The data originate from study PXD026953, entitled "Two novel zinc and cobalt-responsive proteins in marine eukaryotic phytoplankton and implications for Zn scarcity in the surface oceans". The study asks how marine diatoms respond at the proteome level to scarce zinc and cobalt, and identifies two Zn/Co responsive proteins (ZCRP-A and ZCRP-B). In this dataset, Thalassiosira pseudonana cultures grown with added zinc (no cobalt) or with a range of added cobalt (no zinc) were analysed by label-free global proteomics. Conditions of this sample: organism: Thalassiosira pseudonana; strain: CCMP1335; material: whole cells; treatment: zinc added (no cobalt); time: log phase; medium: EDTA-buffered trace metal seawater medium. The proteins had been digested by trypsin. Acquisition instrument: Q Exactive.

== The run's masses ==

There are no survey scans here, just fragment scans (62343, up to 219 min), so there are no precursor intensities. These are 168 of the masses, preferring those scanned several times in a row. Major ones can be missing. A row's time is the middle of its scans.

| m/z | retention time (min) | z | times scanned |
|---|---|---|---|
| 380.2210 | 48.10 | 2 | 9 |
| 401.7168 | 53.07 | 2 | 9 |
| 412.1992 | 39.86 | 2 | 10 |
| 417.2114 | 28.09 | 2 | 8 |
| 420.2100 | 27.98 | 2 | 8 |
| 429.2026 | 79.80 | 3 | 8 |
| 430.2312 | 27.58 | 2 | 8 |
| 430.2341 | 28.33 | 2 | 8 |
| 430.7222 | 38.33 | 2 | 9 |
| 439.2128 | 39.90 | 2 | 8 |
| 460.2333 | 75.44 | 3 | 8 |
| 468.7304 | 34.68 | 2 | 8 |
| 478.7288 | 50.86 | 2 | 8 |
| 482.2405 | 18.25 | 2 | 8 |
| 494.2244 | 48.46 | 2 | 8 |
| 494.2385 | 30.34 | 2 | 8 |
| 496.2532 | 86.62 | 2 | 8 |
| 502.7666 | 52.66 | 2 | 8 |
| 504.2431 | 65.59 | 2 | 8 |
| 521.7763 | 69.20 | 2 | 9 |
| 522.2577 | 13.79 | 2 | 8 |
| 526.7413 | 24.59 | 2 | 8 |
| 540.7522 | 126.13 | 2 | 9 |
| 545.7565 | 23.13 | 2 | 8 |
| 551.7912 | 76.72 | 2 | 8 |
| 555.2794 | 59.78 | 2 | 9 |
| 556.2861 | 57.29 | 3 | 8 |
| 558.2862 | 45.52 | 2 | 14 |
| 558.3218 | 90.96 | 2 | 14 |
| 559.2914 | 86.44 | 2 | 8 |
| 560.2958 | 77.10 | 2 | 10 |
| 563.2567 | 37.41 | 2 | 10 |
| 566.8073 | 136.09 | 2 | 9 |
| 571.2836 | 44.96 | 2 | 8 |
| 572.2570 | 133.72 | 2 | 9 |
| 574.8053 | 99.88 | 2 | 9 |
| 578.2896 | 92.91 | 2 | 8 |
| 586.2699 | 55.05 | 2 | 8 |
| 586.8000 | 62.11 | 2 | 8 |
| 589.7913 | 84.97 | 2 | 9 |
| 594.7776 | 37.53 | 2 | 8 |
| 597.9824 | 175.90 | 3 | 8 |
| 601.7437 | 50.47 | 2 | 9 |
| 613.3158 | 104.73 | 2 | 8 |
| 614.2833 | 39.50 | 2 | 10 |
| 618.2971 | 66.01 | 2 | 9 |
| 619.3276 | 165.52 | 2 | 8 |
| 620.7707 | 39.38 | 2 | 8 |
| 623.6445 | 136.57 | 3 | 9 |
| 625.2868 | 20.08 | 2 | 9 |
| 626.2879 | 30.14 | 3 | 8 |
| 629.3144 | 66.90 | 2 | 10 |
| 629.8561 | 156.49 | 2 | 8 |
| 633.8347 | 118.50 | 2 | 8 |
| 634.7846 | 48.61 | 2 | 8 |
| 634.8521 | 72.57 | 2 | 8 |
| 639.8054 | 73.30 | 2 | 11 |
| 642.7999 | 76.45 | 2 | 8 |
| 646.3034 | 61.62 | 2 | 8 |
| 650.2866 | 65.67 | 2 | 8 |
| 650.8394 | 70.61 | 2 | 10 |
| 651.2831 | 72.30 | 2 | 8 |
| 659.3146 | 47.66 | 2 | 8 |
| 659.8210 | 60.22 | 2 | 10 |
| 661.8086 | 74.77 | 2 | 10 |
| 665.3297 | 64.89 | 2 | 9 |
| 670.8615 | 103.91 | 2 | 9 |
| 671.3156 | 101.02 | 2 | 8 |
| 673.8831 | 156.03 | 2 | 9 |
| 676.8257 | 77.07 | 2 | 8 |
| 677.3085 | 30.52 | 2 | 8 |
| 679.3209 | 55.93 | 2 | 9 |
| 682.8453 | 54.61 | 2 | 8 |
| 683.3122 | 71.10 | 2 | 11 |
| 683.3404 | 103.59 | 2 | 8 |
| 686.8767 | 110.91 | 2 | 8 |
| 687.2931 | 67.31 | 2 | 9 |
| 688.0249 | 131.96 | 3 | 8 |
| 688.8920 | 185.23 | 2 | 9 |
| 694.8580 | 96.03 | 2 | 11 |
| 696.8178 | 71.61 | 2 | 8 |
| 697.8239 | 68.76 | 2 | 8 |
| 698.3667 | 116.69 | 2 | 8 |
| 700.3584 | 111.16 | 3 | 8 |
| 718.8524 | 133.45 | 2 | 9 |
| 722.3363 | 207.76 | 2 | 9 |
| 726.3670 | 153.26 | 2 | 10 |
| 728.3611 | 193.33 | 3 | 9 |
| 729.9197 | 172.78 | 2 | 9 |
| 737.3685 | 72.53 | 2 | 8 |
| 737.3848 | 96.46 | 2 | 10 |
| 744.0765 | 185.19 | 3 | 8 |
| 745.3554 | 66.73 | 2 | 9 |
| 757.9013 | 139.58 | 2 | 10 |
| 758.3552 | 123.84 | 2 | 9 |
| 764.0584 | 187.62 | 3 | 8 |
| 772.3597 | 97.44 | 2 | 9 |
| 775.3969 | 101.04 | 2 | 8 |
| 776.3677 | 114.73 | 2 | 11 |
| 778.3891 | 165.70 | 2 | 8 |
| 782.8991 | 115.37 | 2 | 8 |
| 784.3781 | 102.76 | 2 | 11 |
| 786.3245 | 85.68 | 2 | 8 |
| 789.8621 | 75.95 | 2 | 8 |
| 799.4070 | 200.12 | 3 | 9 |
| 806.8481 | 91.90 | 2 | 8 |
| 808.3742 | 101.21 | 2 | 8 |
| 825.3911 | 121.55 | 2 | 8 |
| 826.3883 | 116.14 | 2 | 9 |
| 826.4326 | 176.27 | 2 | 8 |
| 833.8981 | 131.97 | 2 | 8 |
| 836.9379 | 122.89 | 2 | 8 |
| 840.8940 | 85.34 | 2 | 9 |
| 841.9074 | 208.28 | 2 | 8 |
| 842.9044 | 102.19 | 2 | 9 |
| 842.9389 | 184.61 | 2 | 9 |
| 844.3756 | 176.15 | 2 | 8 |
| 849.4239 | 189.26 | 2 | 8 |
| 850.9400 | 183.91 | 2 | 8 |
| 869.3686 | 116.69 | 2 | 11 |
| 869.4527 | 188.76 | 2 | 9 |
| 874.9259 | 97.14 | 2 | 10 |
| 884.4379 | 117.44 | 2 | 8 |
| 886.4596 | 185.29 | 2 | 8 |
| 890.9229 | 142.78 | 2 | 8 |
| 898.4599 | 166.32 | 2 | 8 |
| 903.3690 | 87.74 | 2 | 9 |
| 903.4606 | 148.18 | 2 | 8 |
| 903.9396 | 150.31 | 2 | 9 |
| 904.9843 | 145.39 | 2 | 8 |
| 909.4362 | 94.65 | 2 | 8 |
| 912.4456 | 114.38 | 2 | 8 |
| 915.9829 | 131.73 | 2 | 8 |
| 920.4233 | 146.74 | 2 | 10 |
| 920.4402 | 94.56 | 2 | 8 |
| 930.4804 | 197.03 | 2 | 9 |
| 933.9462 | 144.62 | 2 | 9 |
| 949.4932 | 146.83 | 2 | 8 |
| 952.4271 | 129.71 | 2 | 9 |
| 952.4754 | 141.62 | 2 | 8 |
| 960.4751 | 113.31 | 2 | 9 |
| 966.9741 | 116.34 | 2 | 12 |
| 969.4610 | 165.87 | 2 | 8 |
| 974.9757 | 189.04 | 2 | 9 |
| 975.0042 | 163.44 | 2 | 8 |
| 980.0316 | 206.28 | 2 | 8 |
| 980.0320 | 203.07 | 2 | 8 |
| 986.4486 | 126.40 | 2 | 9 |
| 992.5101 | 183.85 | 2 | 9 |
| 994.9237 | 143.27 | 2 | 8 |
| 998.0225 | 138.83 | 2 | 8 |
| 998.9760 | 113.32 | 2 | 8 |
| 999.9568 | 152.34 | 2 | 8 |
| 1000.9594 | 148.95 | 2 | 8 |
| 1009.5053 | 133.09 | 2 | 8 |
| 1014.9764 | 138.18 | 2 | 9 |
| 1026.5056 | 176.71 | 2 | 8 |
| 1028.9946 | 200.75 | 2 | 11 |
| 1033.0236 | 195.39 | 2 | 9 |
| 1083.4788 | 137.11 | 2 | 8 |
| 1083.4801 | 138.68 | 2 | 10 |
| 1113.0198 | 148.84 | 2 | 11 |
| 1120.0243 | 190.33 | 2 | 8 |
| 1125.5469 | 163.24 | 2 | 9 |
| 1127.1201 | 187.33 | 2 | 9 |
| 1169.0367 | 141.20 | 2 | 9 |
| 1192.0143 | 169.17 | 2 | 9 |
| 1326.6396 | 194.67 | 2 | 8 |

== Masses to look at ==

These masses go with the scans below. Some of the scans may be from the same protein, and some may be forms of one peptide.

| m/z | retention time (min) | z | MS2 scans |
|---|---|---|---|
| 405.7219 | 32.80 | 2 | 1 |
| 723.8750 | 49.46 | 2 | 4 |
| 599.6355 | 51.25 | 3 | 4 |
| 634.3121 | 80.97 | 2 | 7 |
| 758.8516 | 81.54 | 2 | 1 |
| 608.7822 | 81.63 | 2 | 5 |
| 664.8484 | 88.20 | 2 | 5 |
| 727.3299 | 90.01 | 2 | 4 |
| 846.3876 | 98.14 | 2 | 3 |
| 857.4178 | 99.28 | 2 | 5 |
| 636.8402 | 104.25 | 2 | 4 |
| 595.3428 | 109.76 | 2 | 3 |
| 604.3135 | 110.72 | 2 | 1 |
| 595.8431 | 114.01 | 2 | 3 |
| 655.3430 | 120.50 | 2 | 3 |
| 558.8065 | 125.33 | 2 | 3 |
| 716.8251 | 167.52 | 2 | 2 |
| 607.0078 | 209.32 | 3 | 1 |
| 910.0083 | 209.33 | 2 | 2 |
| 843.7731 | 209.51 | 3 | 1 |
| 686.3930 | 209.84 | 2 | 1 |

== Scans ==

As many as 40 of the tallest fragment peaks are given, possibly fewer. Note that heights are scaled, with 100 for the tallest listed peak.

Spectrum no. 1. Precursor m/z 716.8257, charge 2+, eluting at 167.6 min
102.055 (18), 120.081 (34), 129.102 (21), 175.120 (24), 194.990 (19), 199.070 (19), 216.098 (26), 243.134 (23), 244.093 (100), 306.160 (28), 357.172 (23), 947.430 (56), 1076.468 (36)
Likeliest peptide: NELESYIYDMR
Match confidence: secure
Peak assignments:
102.055 18 E immonium
120.081 34 ?
129.102 21 ?
175.120 24 y1
194.990 19 ?
199.070 19 ?
216.098 26 a2
243.134 23 int. EL
244.093 100 b2
306.160 28 y2
357.172 23 b3
947.430 56 y7
1076.468 36 y8

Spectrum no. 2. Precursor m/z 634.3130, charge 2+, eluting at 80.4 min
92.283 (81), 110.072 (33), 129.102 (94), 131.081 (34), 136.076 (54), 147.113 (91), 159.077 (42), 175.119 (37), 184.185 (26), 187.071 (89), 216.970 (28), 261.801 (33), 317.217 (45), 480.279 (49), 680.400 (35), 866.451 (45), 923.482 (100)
Likeliest peptide: ADGTGGESIYGIK
Match confidence: secure
Peak assignments:
92.283 81 ?
110.072 33 ?
129.102 94 y1-H2O
131.081 34 ?
136.076 54 Y immonium
147.113 91 y1
159.077 42 a2
175.119 37 ?
184.185 26 ?
187.071 89 b2
216.970 28 ?
261.801 33 ?
317.217 45 y3
480.279 49 y4
680.400 35 y6
866.451 45 ?
923.482 100 y9

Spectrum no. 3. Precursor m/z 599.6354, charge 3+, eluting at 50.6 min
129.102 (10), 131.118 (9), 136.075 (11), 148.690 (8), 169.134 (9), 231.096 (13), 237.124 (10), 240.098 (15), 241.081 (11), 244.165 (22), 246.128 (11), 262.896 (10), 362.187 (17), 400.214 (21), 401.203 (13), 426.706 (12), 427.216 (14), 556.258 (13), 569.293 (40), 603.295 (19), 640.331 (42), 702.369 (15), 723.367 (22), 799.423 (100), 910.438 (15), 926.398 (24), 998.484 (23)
Likeliest peptide: KE[+14.0157]EPAATEQPVTEEPK
Match confidence: outside chance
Alternative assignments: KEE[+14.0157]PAATEQPVTEEPK - outside chance; K[+14.0157]EEPAATEQPVTEEPK - outside chance
The peaks do not settle the modification site.
Peak assignments (first sequence):
129.102 10 y1-H2O
131.118 9 ?
136.075 11 ?
148.690 8 ?
169.134 9 ?
231.096 13 int. TE
237.124 10 ?
240.098 15 ?
241.081 11 ?
244.165 22 y2
246.128 11 ?
262.896 10 ?
362.187 17 b7-H2O++
400.214 21 y7++
401.203 13 b3
426.706 12 b8-H2O++
427.216 14 int. PVTE
556.258 13 int. PVTEE
569.293 40 b5
603.295 19 y5
640.331 42 b6
702.369 15 y6
723.367 22 b7-H2O
799.423 100 y7
910.438 15 ?
926.398 24 ?
998.484 23 b9

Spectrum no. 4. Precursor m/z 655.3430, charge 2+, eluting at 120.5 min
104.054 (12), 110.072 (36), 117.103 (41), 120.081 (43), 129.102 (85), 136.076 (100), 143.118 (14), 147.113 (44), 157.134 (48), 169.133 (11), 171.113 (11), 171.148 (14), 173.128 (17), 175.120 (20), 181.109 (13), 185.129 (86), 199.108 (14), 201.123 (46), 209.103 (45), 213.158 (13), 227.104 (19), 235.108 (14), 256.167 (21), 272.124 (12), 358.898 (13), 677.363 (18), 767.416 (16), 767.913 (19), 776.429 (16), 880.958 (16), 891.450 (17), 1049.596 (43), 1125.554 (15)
Likeliest peptide: LAAYDVGC[+57.0215]LVTK
Match confidence: secure
Peak assignments:
104.054 12 ?
110.072 36 ?
117.103 41 ?
120.081 43 ?
129.102 85 y1-H2O
136.076 100 Y immonium
143.118 14 ?
147.113 44 y1
157.134 48 a2
169.133 11 ?
171.113 11 ?
171.148 14 ?
173.128 17 ?
175.120 20 ?
181.109 13 ?
185.129 86 b2
199.108 14 ?
201.123 46 ?
209.103 45 ?
213.158 13 ?
227.104 19 ?
235.108 14 ?
256.167 21 b3
272.124 12 int. DVG
358.898 13 ?
677.363 18 y6
767.416 16 ?
767.913 19 ?
776.429 16 y7
880.958 16 ?
891.450 17 y8
1049.596 43 ?
1125.554 15 y10

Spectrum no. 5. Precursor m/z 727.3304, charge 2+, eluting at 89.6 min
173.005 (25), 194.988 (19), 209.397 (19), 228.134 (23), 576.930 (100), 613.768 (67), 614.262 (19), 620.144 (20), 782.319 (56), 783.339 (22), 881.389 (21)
Likeliest peptide: LNPTM[+15.9949]VGFDQC[+57.0215]R
Match confidence: probable
Peak assignments:
173.005 25 ?
194.988 19 ?
209.397 19 ?
228.134 23 b2
576.930 100 ?
613.768 67 y10++
614.262 19 ?
620.144 20 ?
782.319 56 y6
783.339 22 ?
881.389 21 y7

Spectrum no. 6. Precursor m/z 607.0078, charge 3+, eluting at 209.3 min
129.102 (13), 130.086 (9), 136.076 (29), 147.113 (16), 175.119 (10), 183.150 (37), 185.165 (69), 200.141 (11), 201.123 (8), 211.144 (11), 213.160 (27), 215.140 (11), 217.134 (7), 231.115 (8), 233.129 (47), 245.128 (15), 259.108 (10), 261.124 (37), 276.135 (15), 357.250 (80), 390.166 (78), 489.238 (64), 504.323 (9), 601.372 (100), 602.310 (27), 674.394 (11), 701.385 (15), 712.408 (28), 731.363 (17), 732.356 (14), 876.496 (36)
Likeliest peptide: VLPYEVIEFQPFPIK
Match confidence: secure
Peak assignments:
129.102 13 y1-H2O
130.086 9 y1-NH3
136.076 29 Y immonium
147.113 16 y1
175.119 10 ?
183.150 37 int. LP-CO
185.165 69 a2
200.141 11 ?
201.123 8 ?
211.144 11 int. LP
213.160 27 b2
215.140 11 ?
217.134 7 int. PF-CO
231.115 8 ?
233.129 47 int. PY-CO
245.128 15 int. PF
259.108 10 ?
261.124 37 int. PY
276.135 15 int. FQ
357.250 80 y3
390.166 78 int. PYE
489.238 64 int. PYEV
504.323 9 y4
601.372 100 y5
602.310 27 ?
674.394 11 ?
701.385 15 b6
712.408 28 y6-NH3
731.363 17 int. PYEVIE
732.356 14 ?
876.496 36 y7

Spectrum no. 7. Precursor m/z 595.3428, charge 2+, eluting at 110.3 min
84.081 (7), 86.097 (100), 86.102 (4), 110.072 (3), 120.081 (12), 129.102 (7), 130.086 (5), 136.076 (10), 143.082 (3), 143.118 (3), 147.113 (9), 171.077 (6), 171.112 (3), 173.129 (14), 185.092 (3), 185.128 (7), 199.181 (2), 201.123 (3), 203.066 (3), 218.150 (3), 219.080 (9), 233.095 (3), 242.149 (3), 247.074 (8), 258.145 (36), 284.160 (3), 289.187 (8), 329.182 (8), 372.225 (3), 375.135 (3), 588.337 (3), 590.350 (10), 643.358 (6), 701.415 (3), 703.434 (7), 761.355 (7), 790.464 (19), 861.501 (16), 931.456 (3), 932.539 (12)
Likeliest peptide: KEASTDKLVAK
Match confidence: uncertain
Peak assignments:
84.081 7 K-NH3 immonium
86.097 100 L/I immonium
86.102 4 ?
110.072 3 ?
120.081 12 ?
129.102 7 y1-H2O
130.086 5 y1-NH3
136.076 10 ?
143.082 3 ?
143.118 3 int. VA-CO
147.113 9 y1
171.077 6 ?
171.112 3 int. VA
173.129 14 ?
185.092 3 ?
185.128 7 ?
199.181 2 ?
201.123 3 y2-NH3
203.066 3 ?
218.150 3 y2
219.080 9 ?
233.095 3 ?
242.149 3 ?
247.074 8 ?
258.145 36 b2
284.160 3 ?
289.187 8 ?
329.182 8 b3
372.225 3 ?
375.135 3 ?
588.337 3 ?
590.350 10 ?
643.358 6 ?
701.415 3 ?
703.434 7 ?
761.355 7 ?
790.464 19 ?
861.501 16 y8
931.456 3 ?
932.539 12 y9

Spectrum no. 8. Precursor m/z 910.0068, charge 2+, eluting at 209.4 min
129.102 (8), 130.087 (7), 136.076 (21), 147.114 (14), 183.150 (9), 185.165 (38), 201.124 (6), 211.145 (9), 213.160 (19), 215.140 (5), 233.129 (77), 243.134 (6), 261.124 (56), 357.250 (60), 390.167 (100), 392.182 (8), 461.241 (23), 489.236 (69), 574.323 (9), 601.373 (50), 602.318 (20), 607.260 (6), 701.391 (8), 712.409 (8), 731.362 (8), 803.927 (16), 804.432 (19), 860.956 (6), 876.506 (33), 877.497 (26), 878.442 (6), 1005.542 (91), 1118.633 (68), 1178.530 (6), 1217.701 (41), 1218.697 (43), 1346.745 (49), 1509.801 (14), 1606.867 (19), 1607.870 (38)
The same neutral mass as scan 6, at another charge and at about the same time. The peaks in common include scan 6's b2, b6, y1, y3, y5 and y7.
Likeliest peptide: VLPYEVIEFQPFPIK
Match confidence: secure
Peak assignments:
129.102 8 y1-H2O
130.087 7 y1-NH3
136.076 21 Y immonium
147.114 14 y1
183.150 9 int. LP-CO
185.165 38 a2
201.124 6 ?
211.145 9 int. LP
213.160 19 b2
215.140 5 int. IE-CO
233.129 77 int. PY-CO
243.134 6 int. IE
261.124 56 int. PY
357.250 60 y3
390.167 100 int. PYE
392.182 8 int. YEV
461.241 23 ?
489.236 69 int. PYEV
574.323 9 a5
601.373 50 y5
602.318 20 b5
607.260 6 ?
701.391 8 b6
712.409 8 y6-NH3
731.362 8 int. PYEVIE
803.927 16 y13++
804.432 19 y13++ isotope
860.956 6 ?
876.506 33 y7
877.497 26 ?
878.442 6 ?
1005.542 91 y8
1118.633 68 y9
1178.530 6 ?
1217.701 41 y10
1218.697 43 y10 isotope
1346.745 49 y11
1509.801 14 y12
1606.867 19 y13
1607.870 38 ?

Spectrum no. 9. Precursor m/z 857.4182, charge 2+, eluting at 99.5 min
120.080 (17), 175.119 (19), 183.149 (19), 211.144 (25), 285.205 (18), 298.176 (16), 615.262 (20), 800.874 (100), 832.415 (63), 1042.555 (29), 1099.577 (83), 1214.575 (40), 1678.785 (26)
Likeliest peptide: LPSSDDGPIEQTALDR
Match confidence: probable
Peak assignments:
120.080 17 ?
175.119 19 y1
183.149 19 a2
211.144 25 b2
285.205 18 ?
298.176 16 b3
615.262 20 b6
800.874 100 y15++
832.415 63 y7
1042.555 29 y9
1099.577 83 y10
1214.575 40 ?
1678.785 26 ?

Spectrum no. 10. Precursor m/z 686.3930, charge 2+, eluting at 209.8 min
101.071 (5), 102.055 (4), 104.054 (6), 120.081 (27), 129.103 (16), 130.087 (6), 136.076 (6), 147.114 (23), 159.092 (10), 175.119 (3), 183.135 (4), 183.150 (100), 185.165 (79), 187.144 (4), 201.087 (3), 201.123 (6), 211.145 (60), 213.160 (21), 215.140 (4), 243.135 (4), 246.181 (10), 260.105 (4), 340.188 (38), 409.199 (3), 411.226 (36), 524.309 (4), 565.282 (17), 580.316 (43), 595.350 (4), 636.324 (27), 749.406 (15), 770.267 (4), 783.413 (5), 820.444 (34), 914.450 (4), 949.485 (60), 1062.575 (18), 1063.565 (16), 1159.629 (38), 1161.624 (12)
Likeliest peptide: VIPLEAIAGMMVK
Match confidence: secure
Peak assignments:
101.071 5 ?
102.055 4 E immonium
104.054 6 M immonium
120.081 27 ?
129.103 16 y1-H2O
130.087 6 y1-NH3
136.076 6 ?
147.114 23 y1
159.092 10 ?
175.119 3 ?
183.135 4 ?
183.150 100 int. IP-CO
185.165 79 a2
187.144 4 ?
201.087 3 int. EA
201.123 6 ?
211.145 60 int. IP
213.160 21 b2
215.140 4 int. LE-CO
243.135 4 int. LE
246.181 10 y2
260.105 4 int. AGM
340.188 38 int. PLE
409.199 3 ?
411.226 36 int. PLEA
524.309 4 int. PLEAI
565.282 17 y5
580.316 43 y11++
595.350 4 int. PLEAIA
636.324 27 y6
749.406 15 y7
770.267 4 ?
783.413 5 ?
820.444 34 y8
914.450 4 ?
949.485 60 y9
1062.575 18 y10
1063.565 16 ?
1159.629 38 y11
1161.624 12 ?

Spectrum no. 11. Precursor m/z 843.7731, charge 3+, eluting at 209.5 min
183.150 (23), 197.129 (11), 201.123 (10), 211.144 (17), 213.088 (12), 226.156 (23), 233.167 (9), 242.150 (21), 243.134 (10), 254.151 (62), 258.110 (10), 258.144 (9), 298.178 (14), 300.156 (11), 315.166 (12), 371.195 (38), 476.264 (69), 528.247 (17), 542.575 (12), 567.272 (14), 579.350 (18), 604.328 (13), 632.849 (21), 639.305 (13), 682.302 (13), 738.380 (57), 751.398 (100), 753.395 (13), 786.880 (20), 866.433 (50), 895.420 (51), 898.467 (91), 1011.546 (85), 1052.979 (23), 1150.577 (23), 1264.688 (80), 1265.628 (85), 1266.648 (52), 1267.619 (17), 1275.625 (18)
Likeliest peptide: AGLEGPGGVQGNLDPGVLFGDFATIK
Match confidence: probable
Peak assignments:
183.150 23 ?
197.129 11 ?
201.123 10 ?
211.144 17 ?
213.088 12 int. DP
226.156 23 ?
233.167 9 ?
242.150 21 b3
243.134 10 int. LE
254.151 62 int. PGV
258.110 10 ?
258.144 9 ?
298.178 14 ?
300.156 11 int. GLE
315.166 12 ?
371.195 38 b4
476.264 69 ?
528.247 17 ?
542.575 12 ?
567.272 14 ?
579.350 18 y5
604.328 13 ?
632.849 21 y12++
639.305 13 b8
682.302 13 ?
738.380 57 b9
751.398 100 y7
753.395 13 ?
786.880 20 ?
866.433 50 b10
895.420 51 ?
898.467 91 y8
1011.546 85 y9
1052.979 23 ?
1150.577 23 b13
1264.688 80 y12
1265.628 85 b14
1266.648 52 ?
1267.619 17 ?
1275.625 18 ?

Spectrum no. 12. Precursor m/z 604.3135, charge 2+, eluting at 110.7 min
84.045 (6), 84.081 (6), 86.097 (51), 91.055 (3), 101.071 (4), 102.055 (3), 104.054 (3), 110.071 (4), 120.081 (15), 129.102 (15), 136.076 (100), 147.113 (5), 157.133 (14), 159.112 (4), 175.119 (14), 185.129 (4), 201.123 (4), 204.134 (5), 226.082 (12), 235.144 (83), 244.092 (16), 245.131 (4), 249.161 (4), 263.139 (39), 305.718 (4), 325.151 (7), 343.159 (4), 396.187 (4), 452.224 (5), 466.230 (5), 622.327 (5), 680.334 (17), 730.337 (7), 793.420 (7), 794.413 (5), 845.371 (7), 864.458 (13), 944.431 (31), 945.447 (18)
Likeliest peptide: ENVALDIGGYR picked at isotope +1
Match confidence: secure
Peak assignments:
84.045 6 E-H2O immonium
84.081 6 ?
86.097 51 L/I immonium
91.055 3 ?
101.071 4 ?
102.055 3 a1
104.054 3 ?
110.071 4 ?
120.081 15 ?
129.102 15 ?
136.076 100 Y immonium
147.113 5 ?
157.133 14 int. AL-CO
159.112 4 ?
175.119 14 y1
185.129 4 int. AL
201.123 4 ?
204.134 5 ?
226.082 12 b2-H2O
235.144 83 ?
244.092 16 b2
245.131 4 ?
249.161 4 ?
263.139 39 ?
305.718 4 ?
325.151 7 b3-H2O
343.159 4 b3
396.187 4 b4-H2O
452.224 5 y4
466.230 5 ?
622.327 5 ?
680.334 17 y6
730.337 7 ?
793.420 7 y7
794.413 5 ?
845.371 7 ?
864.458 13 y8
944.431 31 ?
945.447 18 ?

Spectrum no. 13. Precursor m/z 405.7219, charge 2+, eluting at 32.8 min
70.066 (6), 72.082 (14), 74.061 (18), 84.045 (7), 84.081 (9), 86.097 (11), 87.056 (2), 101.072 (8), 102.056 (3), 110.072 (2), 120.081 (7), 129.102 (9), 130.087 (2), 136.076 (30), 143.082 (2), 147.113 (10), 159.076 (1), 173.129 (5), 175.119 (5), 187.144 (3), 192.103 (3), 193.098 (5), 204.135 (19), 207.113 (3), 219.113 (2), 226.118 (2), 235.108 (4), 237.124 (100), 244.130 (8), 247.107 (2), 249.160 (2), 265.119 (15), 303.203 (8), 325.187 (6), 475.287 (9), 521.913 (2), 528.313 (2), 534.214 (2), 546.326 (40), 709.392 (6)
Likeliest peptide: TYAATVGK
Match confidence: secure
Peak assignments:
70.066 6 ?
72.082 14 V immonium
74.061 18 a1
84.045 7 ?
84.081 9 K-NH3 immonium
86.097 11 ?
87.056 2 ?
101.072 8 ?
102.056 3 ?
110.072 2 ?
120.081 7 ?
129.102 9 y1-H2O
130.087 2 y1-NH3
136.076 30 Y immonium
143.082 2 int. AA
147.113 10 y1
159.076 1 ?
173.129 5 ?
175.119 5 ?
187.144 3 ?
192.103 3 ?
193.098 5 ?
204.135 19 y2
207.113 3 int. YA-CO
219.113 2 ?
226.118 2 int. AAT-H2O
235.108 4 int. YA
237.124 100 a2
244.130 8 int. AAT
247.107 2 b2-H2O
249.160 2 ?
265.119 15 b2
303.203 8 y3
325.187 6 ?
475.287 9 y5
521.913 2 ?
528.313 2 y6-H2O
534.214 2 ?
546.326 40 y6
709.392 6 y7

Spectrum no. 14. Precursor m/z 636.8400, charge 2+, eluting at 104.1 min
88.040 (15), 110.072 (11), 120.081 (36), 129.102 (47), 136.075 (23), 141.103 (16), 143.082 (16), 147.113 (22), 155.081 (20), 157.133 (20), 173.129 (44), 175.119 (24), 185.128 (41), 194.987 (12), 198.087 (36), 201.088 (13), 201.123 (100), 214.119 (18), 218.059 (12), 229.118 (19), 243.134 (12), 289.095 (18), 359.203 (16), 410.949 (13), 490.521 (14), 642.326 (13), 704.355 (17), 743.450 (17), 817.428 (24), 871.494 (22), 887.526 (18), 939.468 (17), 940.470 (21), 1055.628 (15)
Likeliest peptide: GC[+57.0215]ALQSAILSPR
Match confidence: secure
Peak assignments:
88.040 15 ?
110.072 11 ?
120.081 36 ?
129.102 47 ?
136.075 23 ?
141.103 16 ?
143.082 16 ?
147.113 22 ?
155.081 20 ?
157.133 20 ?
173.129 44 ?
175.119 24 y1
185.128 41 ?
194.987 12 ?
198.087 36 ?
201.088 13 ?
201.123 100 ?
214.119 18 ?
218.059 12 b2
229.118 19 ?
243.134 12 ?
289.095 18 b3
359.203 16 y3
410.949 13 ?
490.521 14 ?
642.326 13 ?
704.355 17 ?
743.450 17 y7
817.428 24 ?
871.494 22 y8
887.526 18 ?
939.468 17 ?
940.470 21 ?
1055.628 15 y10

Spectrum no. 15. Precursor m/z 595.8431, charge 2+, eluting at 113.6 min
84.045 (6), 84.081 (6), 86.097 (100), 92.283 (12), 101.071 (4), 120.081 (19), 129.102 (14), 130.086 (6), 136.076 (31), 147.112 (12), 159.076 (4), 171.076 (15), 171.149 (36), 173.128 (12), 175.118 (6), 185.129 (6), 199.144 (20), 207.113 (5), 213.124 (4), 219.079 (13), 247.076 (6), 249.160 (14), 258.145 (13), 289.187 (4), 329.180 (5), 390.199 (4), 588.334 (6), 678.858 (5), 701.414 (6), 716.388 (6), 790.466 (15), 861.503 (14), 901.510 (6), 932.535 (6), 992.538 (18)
Likeliest peptide: KEASTDKLVAK picked at isotope +1
Match confidence: uncertain
Alternative assignments: VVYINLVENK - outside chance
Different peptides fit this precursor.
Peak assignments (first sequence):
84.045 6 E-H2O immonium
84.081 6 K-NH3 immonium
86.097 100 L/I immonium
92.283 12 ?
101.071 4 ?
120.081 19 ?
129.102 14 y1-H2O
130.086 6 y1-NH3
136.076 31 ?
147.112 12 y1
159.076 4 ?
171.076 15 ?
171.149 36 ?
173.128 12 ?
175.118 6 ?
185.129 6 ?
199.144 20 ?
207.113 5 ?
213.124 4 ?
219.079 13 ?
247.076 6 ?
249.160 14 ?
258.145 13 b2
289.187 4 ?
329.180 5 b3
390.199 4 ?
588.334 6 ?
678.858 5 ?
701.414 6 ?
716.388 6 ?
790.466 15 ?
861.503 14 y8
901.510 6 ?
932.535 6 y9
992.538 18 ?

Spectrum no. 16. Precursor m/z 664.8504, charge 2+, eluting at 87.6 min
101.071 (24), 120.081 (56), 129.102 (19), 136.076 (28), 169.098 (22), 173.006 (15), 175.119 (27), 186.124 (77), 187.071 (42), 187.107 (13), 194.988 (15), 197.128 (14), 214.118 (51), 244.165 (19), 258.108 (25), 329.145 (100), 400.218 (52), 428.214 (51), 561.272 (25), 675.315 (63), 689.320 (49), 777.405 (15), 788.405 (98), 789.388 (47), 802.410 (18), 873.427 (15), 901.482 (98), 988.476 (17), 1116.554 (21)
Likeliest peptide: GGVDVILNGNSQR
Match confidence: secure
Peak assignments:
101.071 24 Q immonium
120.081 56 ?
129.102 19 ?
136.076 28 ?
169.098 22 ?
173.006 15 ?
175.119 27 y1
186.124 77 a3
187.071 42 ?
187.107 13 ?
194.988 15 ?
197.128 14 ?
214.118 51 b3
244.165 19 ?
258.108 25 ?
329.145 100 b4
400.218 52 a5
428.214 51 b5
561.272 25 y5
675.315 63 y6
689.320 49 ?
777.405 15 ?
788.405 98 y7
789.388 47 ?
802.410 18 ?
873.427 15 ?
901.482 98 y8
988.476 17 ?
1116.554 21 ?

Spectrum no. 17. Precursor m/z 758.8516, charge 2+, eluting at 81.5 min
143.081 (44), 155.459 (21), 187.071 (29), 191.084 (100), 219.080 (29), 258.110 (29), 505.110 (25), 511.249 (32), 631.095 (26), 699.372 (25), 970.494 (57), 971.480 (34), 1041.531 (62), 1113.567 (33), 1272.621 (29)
Likeliest peptide: SMGEAASSTALSNYK
Match confidence: probable
Peak assignments:
143.081 44 int. AA
155.459 21 ?
187.071 29 int. GE
191.084 100 a2
219.080 29 b2
258.110 29 int. GEA
505.110 25 ?
511.249 32 y4
631.095 26 ?
699.372 25 ?
970.494 57 y9
971.480 34 ?
1041.531 62 y10
1113.567 33 ?
1272.621 29 ?

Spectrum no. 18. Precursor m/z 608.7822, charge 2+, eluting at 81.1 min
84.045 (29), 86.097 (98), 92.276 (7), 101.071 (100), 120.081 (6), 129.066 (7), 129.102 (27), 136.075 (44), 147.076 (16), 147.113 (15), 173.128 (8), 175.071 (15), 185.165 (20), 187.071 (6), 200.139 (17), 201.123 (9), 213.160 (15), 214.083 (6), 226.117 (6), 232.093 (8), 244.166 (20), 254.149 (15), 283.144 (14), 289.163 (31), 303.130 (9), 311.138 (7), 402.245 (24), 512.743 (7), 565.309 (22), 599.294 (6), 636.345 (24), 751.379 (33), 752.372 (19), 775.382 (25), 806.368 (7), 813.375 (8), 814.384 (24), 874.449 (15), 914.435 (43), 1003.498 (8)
Likeliest peptide: SSQYDAYLGGR
Match confidence: secure
Peak assignments:
84.045 29 Q-NH3 immonium
86.097 98 L/I immonium
92.276 7 ?
101.071 100 Q immonium
120.081 6 ?
129.066 7 ?
129.102 27 ?
136.075 44 Y immonium
147.076 16 a2
147.113 15 ?
173.128 8 ?
175.071 15 b2
185.165 20 ?
187.071 6 int. DA
200.139 17 ?
201.123 9 ?
213.160 15 ?
214.083 6 ?
226.117 6 ?
232.093 8 ?
244.166 20 ?
254.149 15 ?
283.144 14 ?
289.163 31 y3
303.130 9 b3
311.138 7 ?
402.245 24 y4
512.743 7 y9-H2O++
565.309 22 y5
599.294 6 ?
636.345 24 y6
751.379 33 y7
752.372 19 ?
775.382 25 ?
806.368 7 ?
813.375 8 ?
814.384 24 ?
874.449 15 ?
914.435 43 y8
1003.498 8 ?

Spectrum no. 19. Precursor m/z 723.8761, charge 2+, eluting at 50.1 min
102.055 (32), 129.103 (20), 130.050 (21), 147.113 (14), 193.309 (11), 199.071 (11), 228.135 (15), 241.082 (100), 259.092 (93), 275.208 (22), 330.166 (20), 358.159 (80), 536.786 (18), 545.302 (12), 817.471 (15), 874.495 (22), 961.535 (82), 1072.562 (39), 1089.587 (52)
Likeliest peptide: [+42.0106]-SEVQSGQATEIKK
Match confidence: secure
Peak assignments:
102.055 32 a1
129.103 20 y1-H2O
130.050 21 b1
147.113 14 y1
193.309 11 ?
199.071 11 ?
228.135 15 int. VQ
241.082 100 b2-H2O
259.092 93 b2
275.208 22 y2
330.166 20 a3
358.159 80 b3
536.786 18 y10-NH3++
545.302 12 y10++
817.471 15 y7
874.495 22 y8
961.535 82 y9
1072.562 39 y10-NH3
1089.587 52 y10

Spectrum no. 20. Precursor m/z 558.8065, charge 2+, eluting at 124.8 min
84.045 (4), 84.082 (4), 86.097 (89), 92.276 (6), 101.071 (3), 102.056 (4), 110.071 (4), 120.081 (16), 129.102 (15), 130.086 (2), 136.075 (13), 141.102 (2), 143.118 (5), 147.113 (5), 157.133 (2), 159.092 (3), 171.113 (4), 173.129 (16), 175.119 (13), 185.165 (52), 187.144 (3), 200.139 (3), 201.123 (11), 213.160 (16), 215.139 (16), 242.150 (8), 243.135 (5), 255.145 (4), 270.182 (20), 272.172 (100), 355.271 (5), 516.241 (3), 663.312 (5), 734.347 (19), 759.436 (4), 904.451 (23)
Likeliest peptide: LVGLAFEDPR
Match confidence: secure
Peak assignments:
84.045 4 E-H2O immonium
84.082 4 ?
86.097 89 L/I immonium
92.276 6 ?
101.071 3 ?
102.056 4 E immonium
110.071 4 ?
120.081 16 F immonium
129.102 15 ?
130.086 2 ?
136.075 13 ?
141.102 2 ?
143.118 5 int. GL-CO
147.113 5 ?
157.133 2 ?
159.092 3 ?
171.113 4 int. GL
173.129 16 ?
175.119 13 y1
185.165 52 a2
187.144 3 ?
200.139 3 ?
201.123 11 ?
213.160 16 b2
215.139 16 ?
242.150 8 int. GLA
243.135 5 ?
255.145 4 y2-NH3
270.182 20 b3
272.172 100 y2
355.271 5 ?
516.241 3 y4
663.312 5 y5
734.347 19 y6
759.436 4 ?
904.451 23 y8

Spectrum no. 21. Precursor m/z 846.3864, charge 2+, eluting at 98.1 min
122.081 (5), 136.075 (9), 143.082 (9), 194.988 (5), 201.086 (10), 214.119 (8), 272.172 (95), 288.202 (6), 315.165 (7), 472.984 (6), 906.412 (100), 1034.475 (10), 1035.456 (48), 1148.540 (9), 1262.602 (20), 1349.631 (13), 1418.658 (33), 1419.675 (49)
Likeliest peptide: AAAESNLEPTEC[+57.0215]FPR
Match confidence: secure
Peak assignments:
122.081 5 ?
136.075 9 ?
143.082 9 b2
194.988 5 ?
201.086 10 int. AE
214.119 8 b3
272.172 95 y2
288.202 6 ?
315.165 7 int. SNL
472.984 6 ?
906.412 100 y7
1034.475 10 ?
1035.456 48 y8
1148.540 9 y9
1262.602 20 ?
1349.631 13 ?
1418.658 33 ?
1419.675 49 ?

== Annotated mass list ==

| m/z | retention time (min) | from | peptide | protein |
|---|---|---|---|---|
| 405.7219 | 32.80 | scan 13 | TYAATVGK | RL32 |
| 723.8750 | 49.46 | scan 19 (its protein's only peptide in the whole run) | [+42.0106]-SEVQSGQATEIKK | NRT1 (rests on one peptide) |
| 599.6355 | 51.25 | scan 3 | KE[+14.0157]EPAATEQPVTEEPK (only a guess) | Heat shock protein belonging to the HSP70 family (B8BQL0), if the peptide is right |
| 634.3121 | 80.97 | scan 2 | ADGTGGESIYGIK | peptidylprolyl isomerase (B8BR35) |
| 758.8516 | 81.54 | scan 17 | SMGEAASSTALSNYK | Heat shock protein belonging to the HSP70 family (B8BQL0) |
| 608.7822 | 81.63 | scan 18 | SSQYDAYLGGR | Heat shock protein belonging to the HSP70 family (B8BQL0) |
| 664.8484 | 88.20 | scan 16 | GGVDVILNGNSQR | Heat shock protein belonging to the HSP70 family (B8BQL0) |
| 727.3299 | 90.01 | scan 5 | LNPTM[+15.9949]VGFDQC[+57.0215]R | Heat shock protein belonging to the HSP70 family (B8BQL0) |
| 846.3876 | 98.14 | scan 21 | AAAESNLEPTEC[+57.0215]FPR | Heat shock protein belonging to the HSP70 family (B8BQL0) |
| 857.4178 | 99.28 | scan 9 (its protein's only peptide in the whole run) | LPSSDDGPIEQTALDR | Chromate transporter (B8C5S5) (rests on one peptide) |
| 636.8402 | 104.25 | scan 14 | GC[+57.0215]ALQSAILSPR | Heat shock protein belonging to the HSP70 family (B8BQL0) |
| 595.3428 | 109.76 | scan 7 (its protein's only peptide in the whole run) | KEASTDKLVAK (only a guess) | SUN domain-containing protein (B8CB42), if the peptide is right (rests on one peptide) |
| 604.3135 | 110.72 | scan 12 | ENVALDIGGYR picked at isotope +1 | Phosphoserine transaminase (B8BW06) |
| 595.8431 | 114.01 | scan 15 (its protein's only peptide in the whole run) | KEASTDKLVAK picked at isotope +1 (uncertain) | SUN domain-containing protein (B8CB42), if the peptide is right (rests on one peptide) |
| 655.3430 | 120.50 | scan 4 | LAAYDVGC[+57.0215]LVTK | CBS domain-containing protein (B8C208) |
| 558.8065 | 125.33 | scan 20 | LVGLAFEDPR | Heat shock protein belonging to the HSP70 family (B8BQL0) |
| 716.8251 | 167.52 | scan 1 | NELESYIYDMR | Heat shock protein belonging to the HSP70 family (B8BQL0) |
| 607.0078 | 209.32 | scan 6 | VLPYEVIEFQPFPIK | Heat shock protein belonging to the HSP70 family (B8BQL0) |
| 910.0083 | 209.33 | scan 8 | VLPYEVIEFQPFPIK | Heat shock protein belonging to the HSP70 family (B8BQL0) |
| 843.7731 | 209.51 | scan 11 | AGLEGPGGVQGNLDPGVLFGDFATIK | Uroporphyrinogen decarboxylase (B8BTK9) |
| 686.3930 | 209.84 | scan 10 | VIPLEAIAGMMVK | Heat shock protein belonging to the HSP70 family (B8BQL0) |

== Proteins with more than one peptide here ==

- Scans 1, 5, 6, 8, 10, 14, 16, 17, 18, 20 and 21: 10 peptides of Heat shock protein belonging to the HSP70 family (HSP70_1, B8BQL0, Thalassiosira pseudonana). These scans cover residues 21-60, 69-78, 115-127, 137-151, 239-249, 402-413, 416-430 and 611-621 of its 821 residues. Scan 3 may belong here too.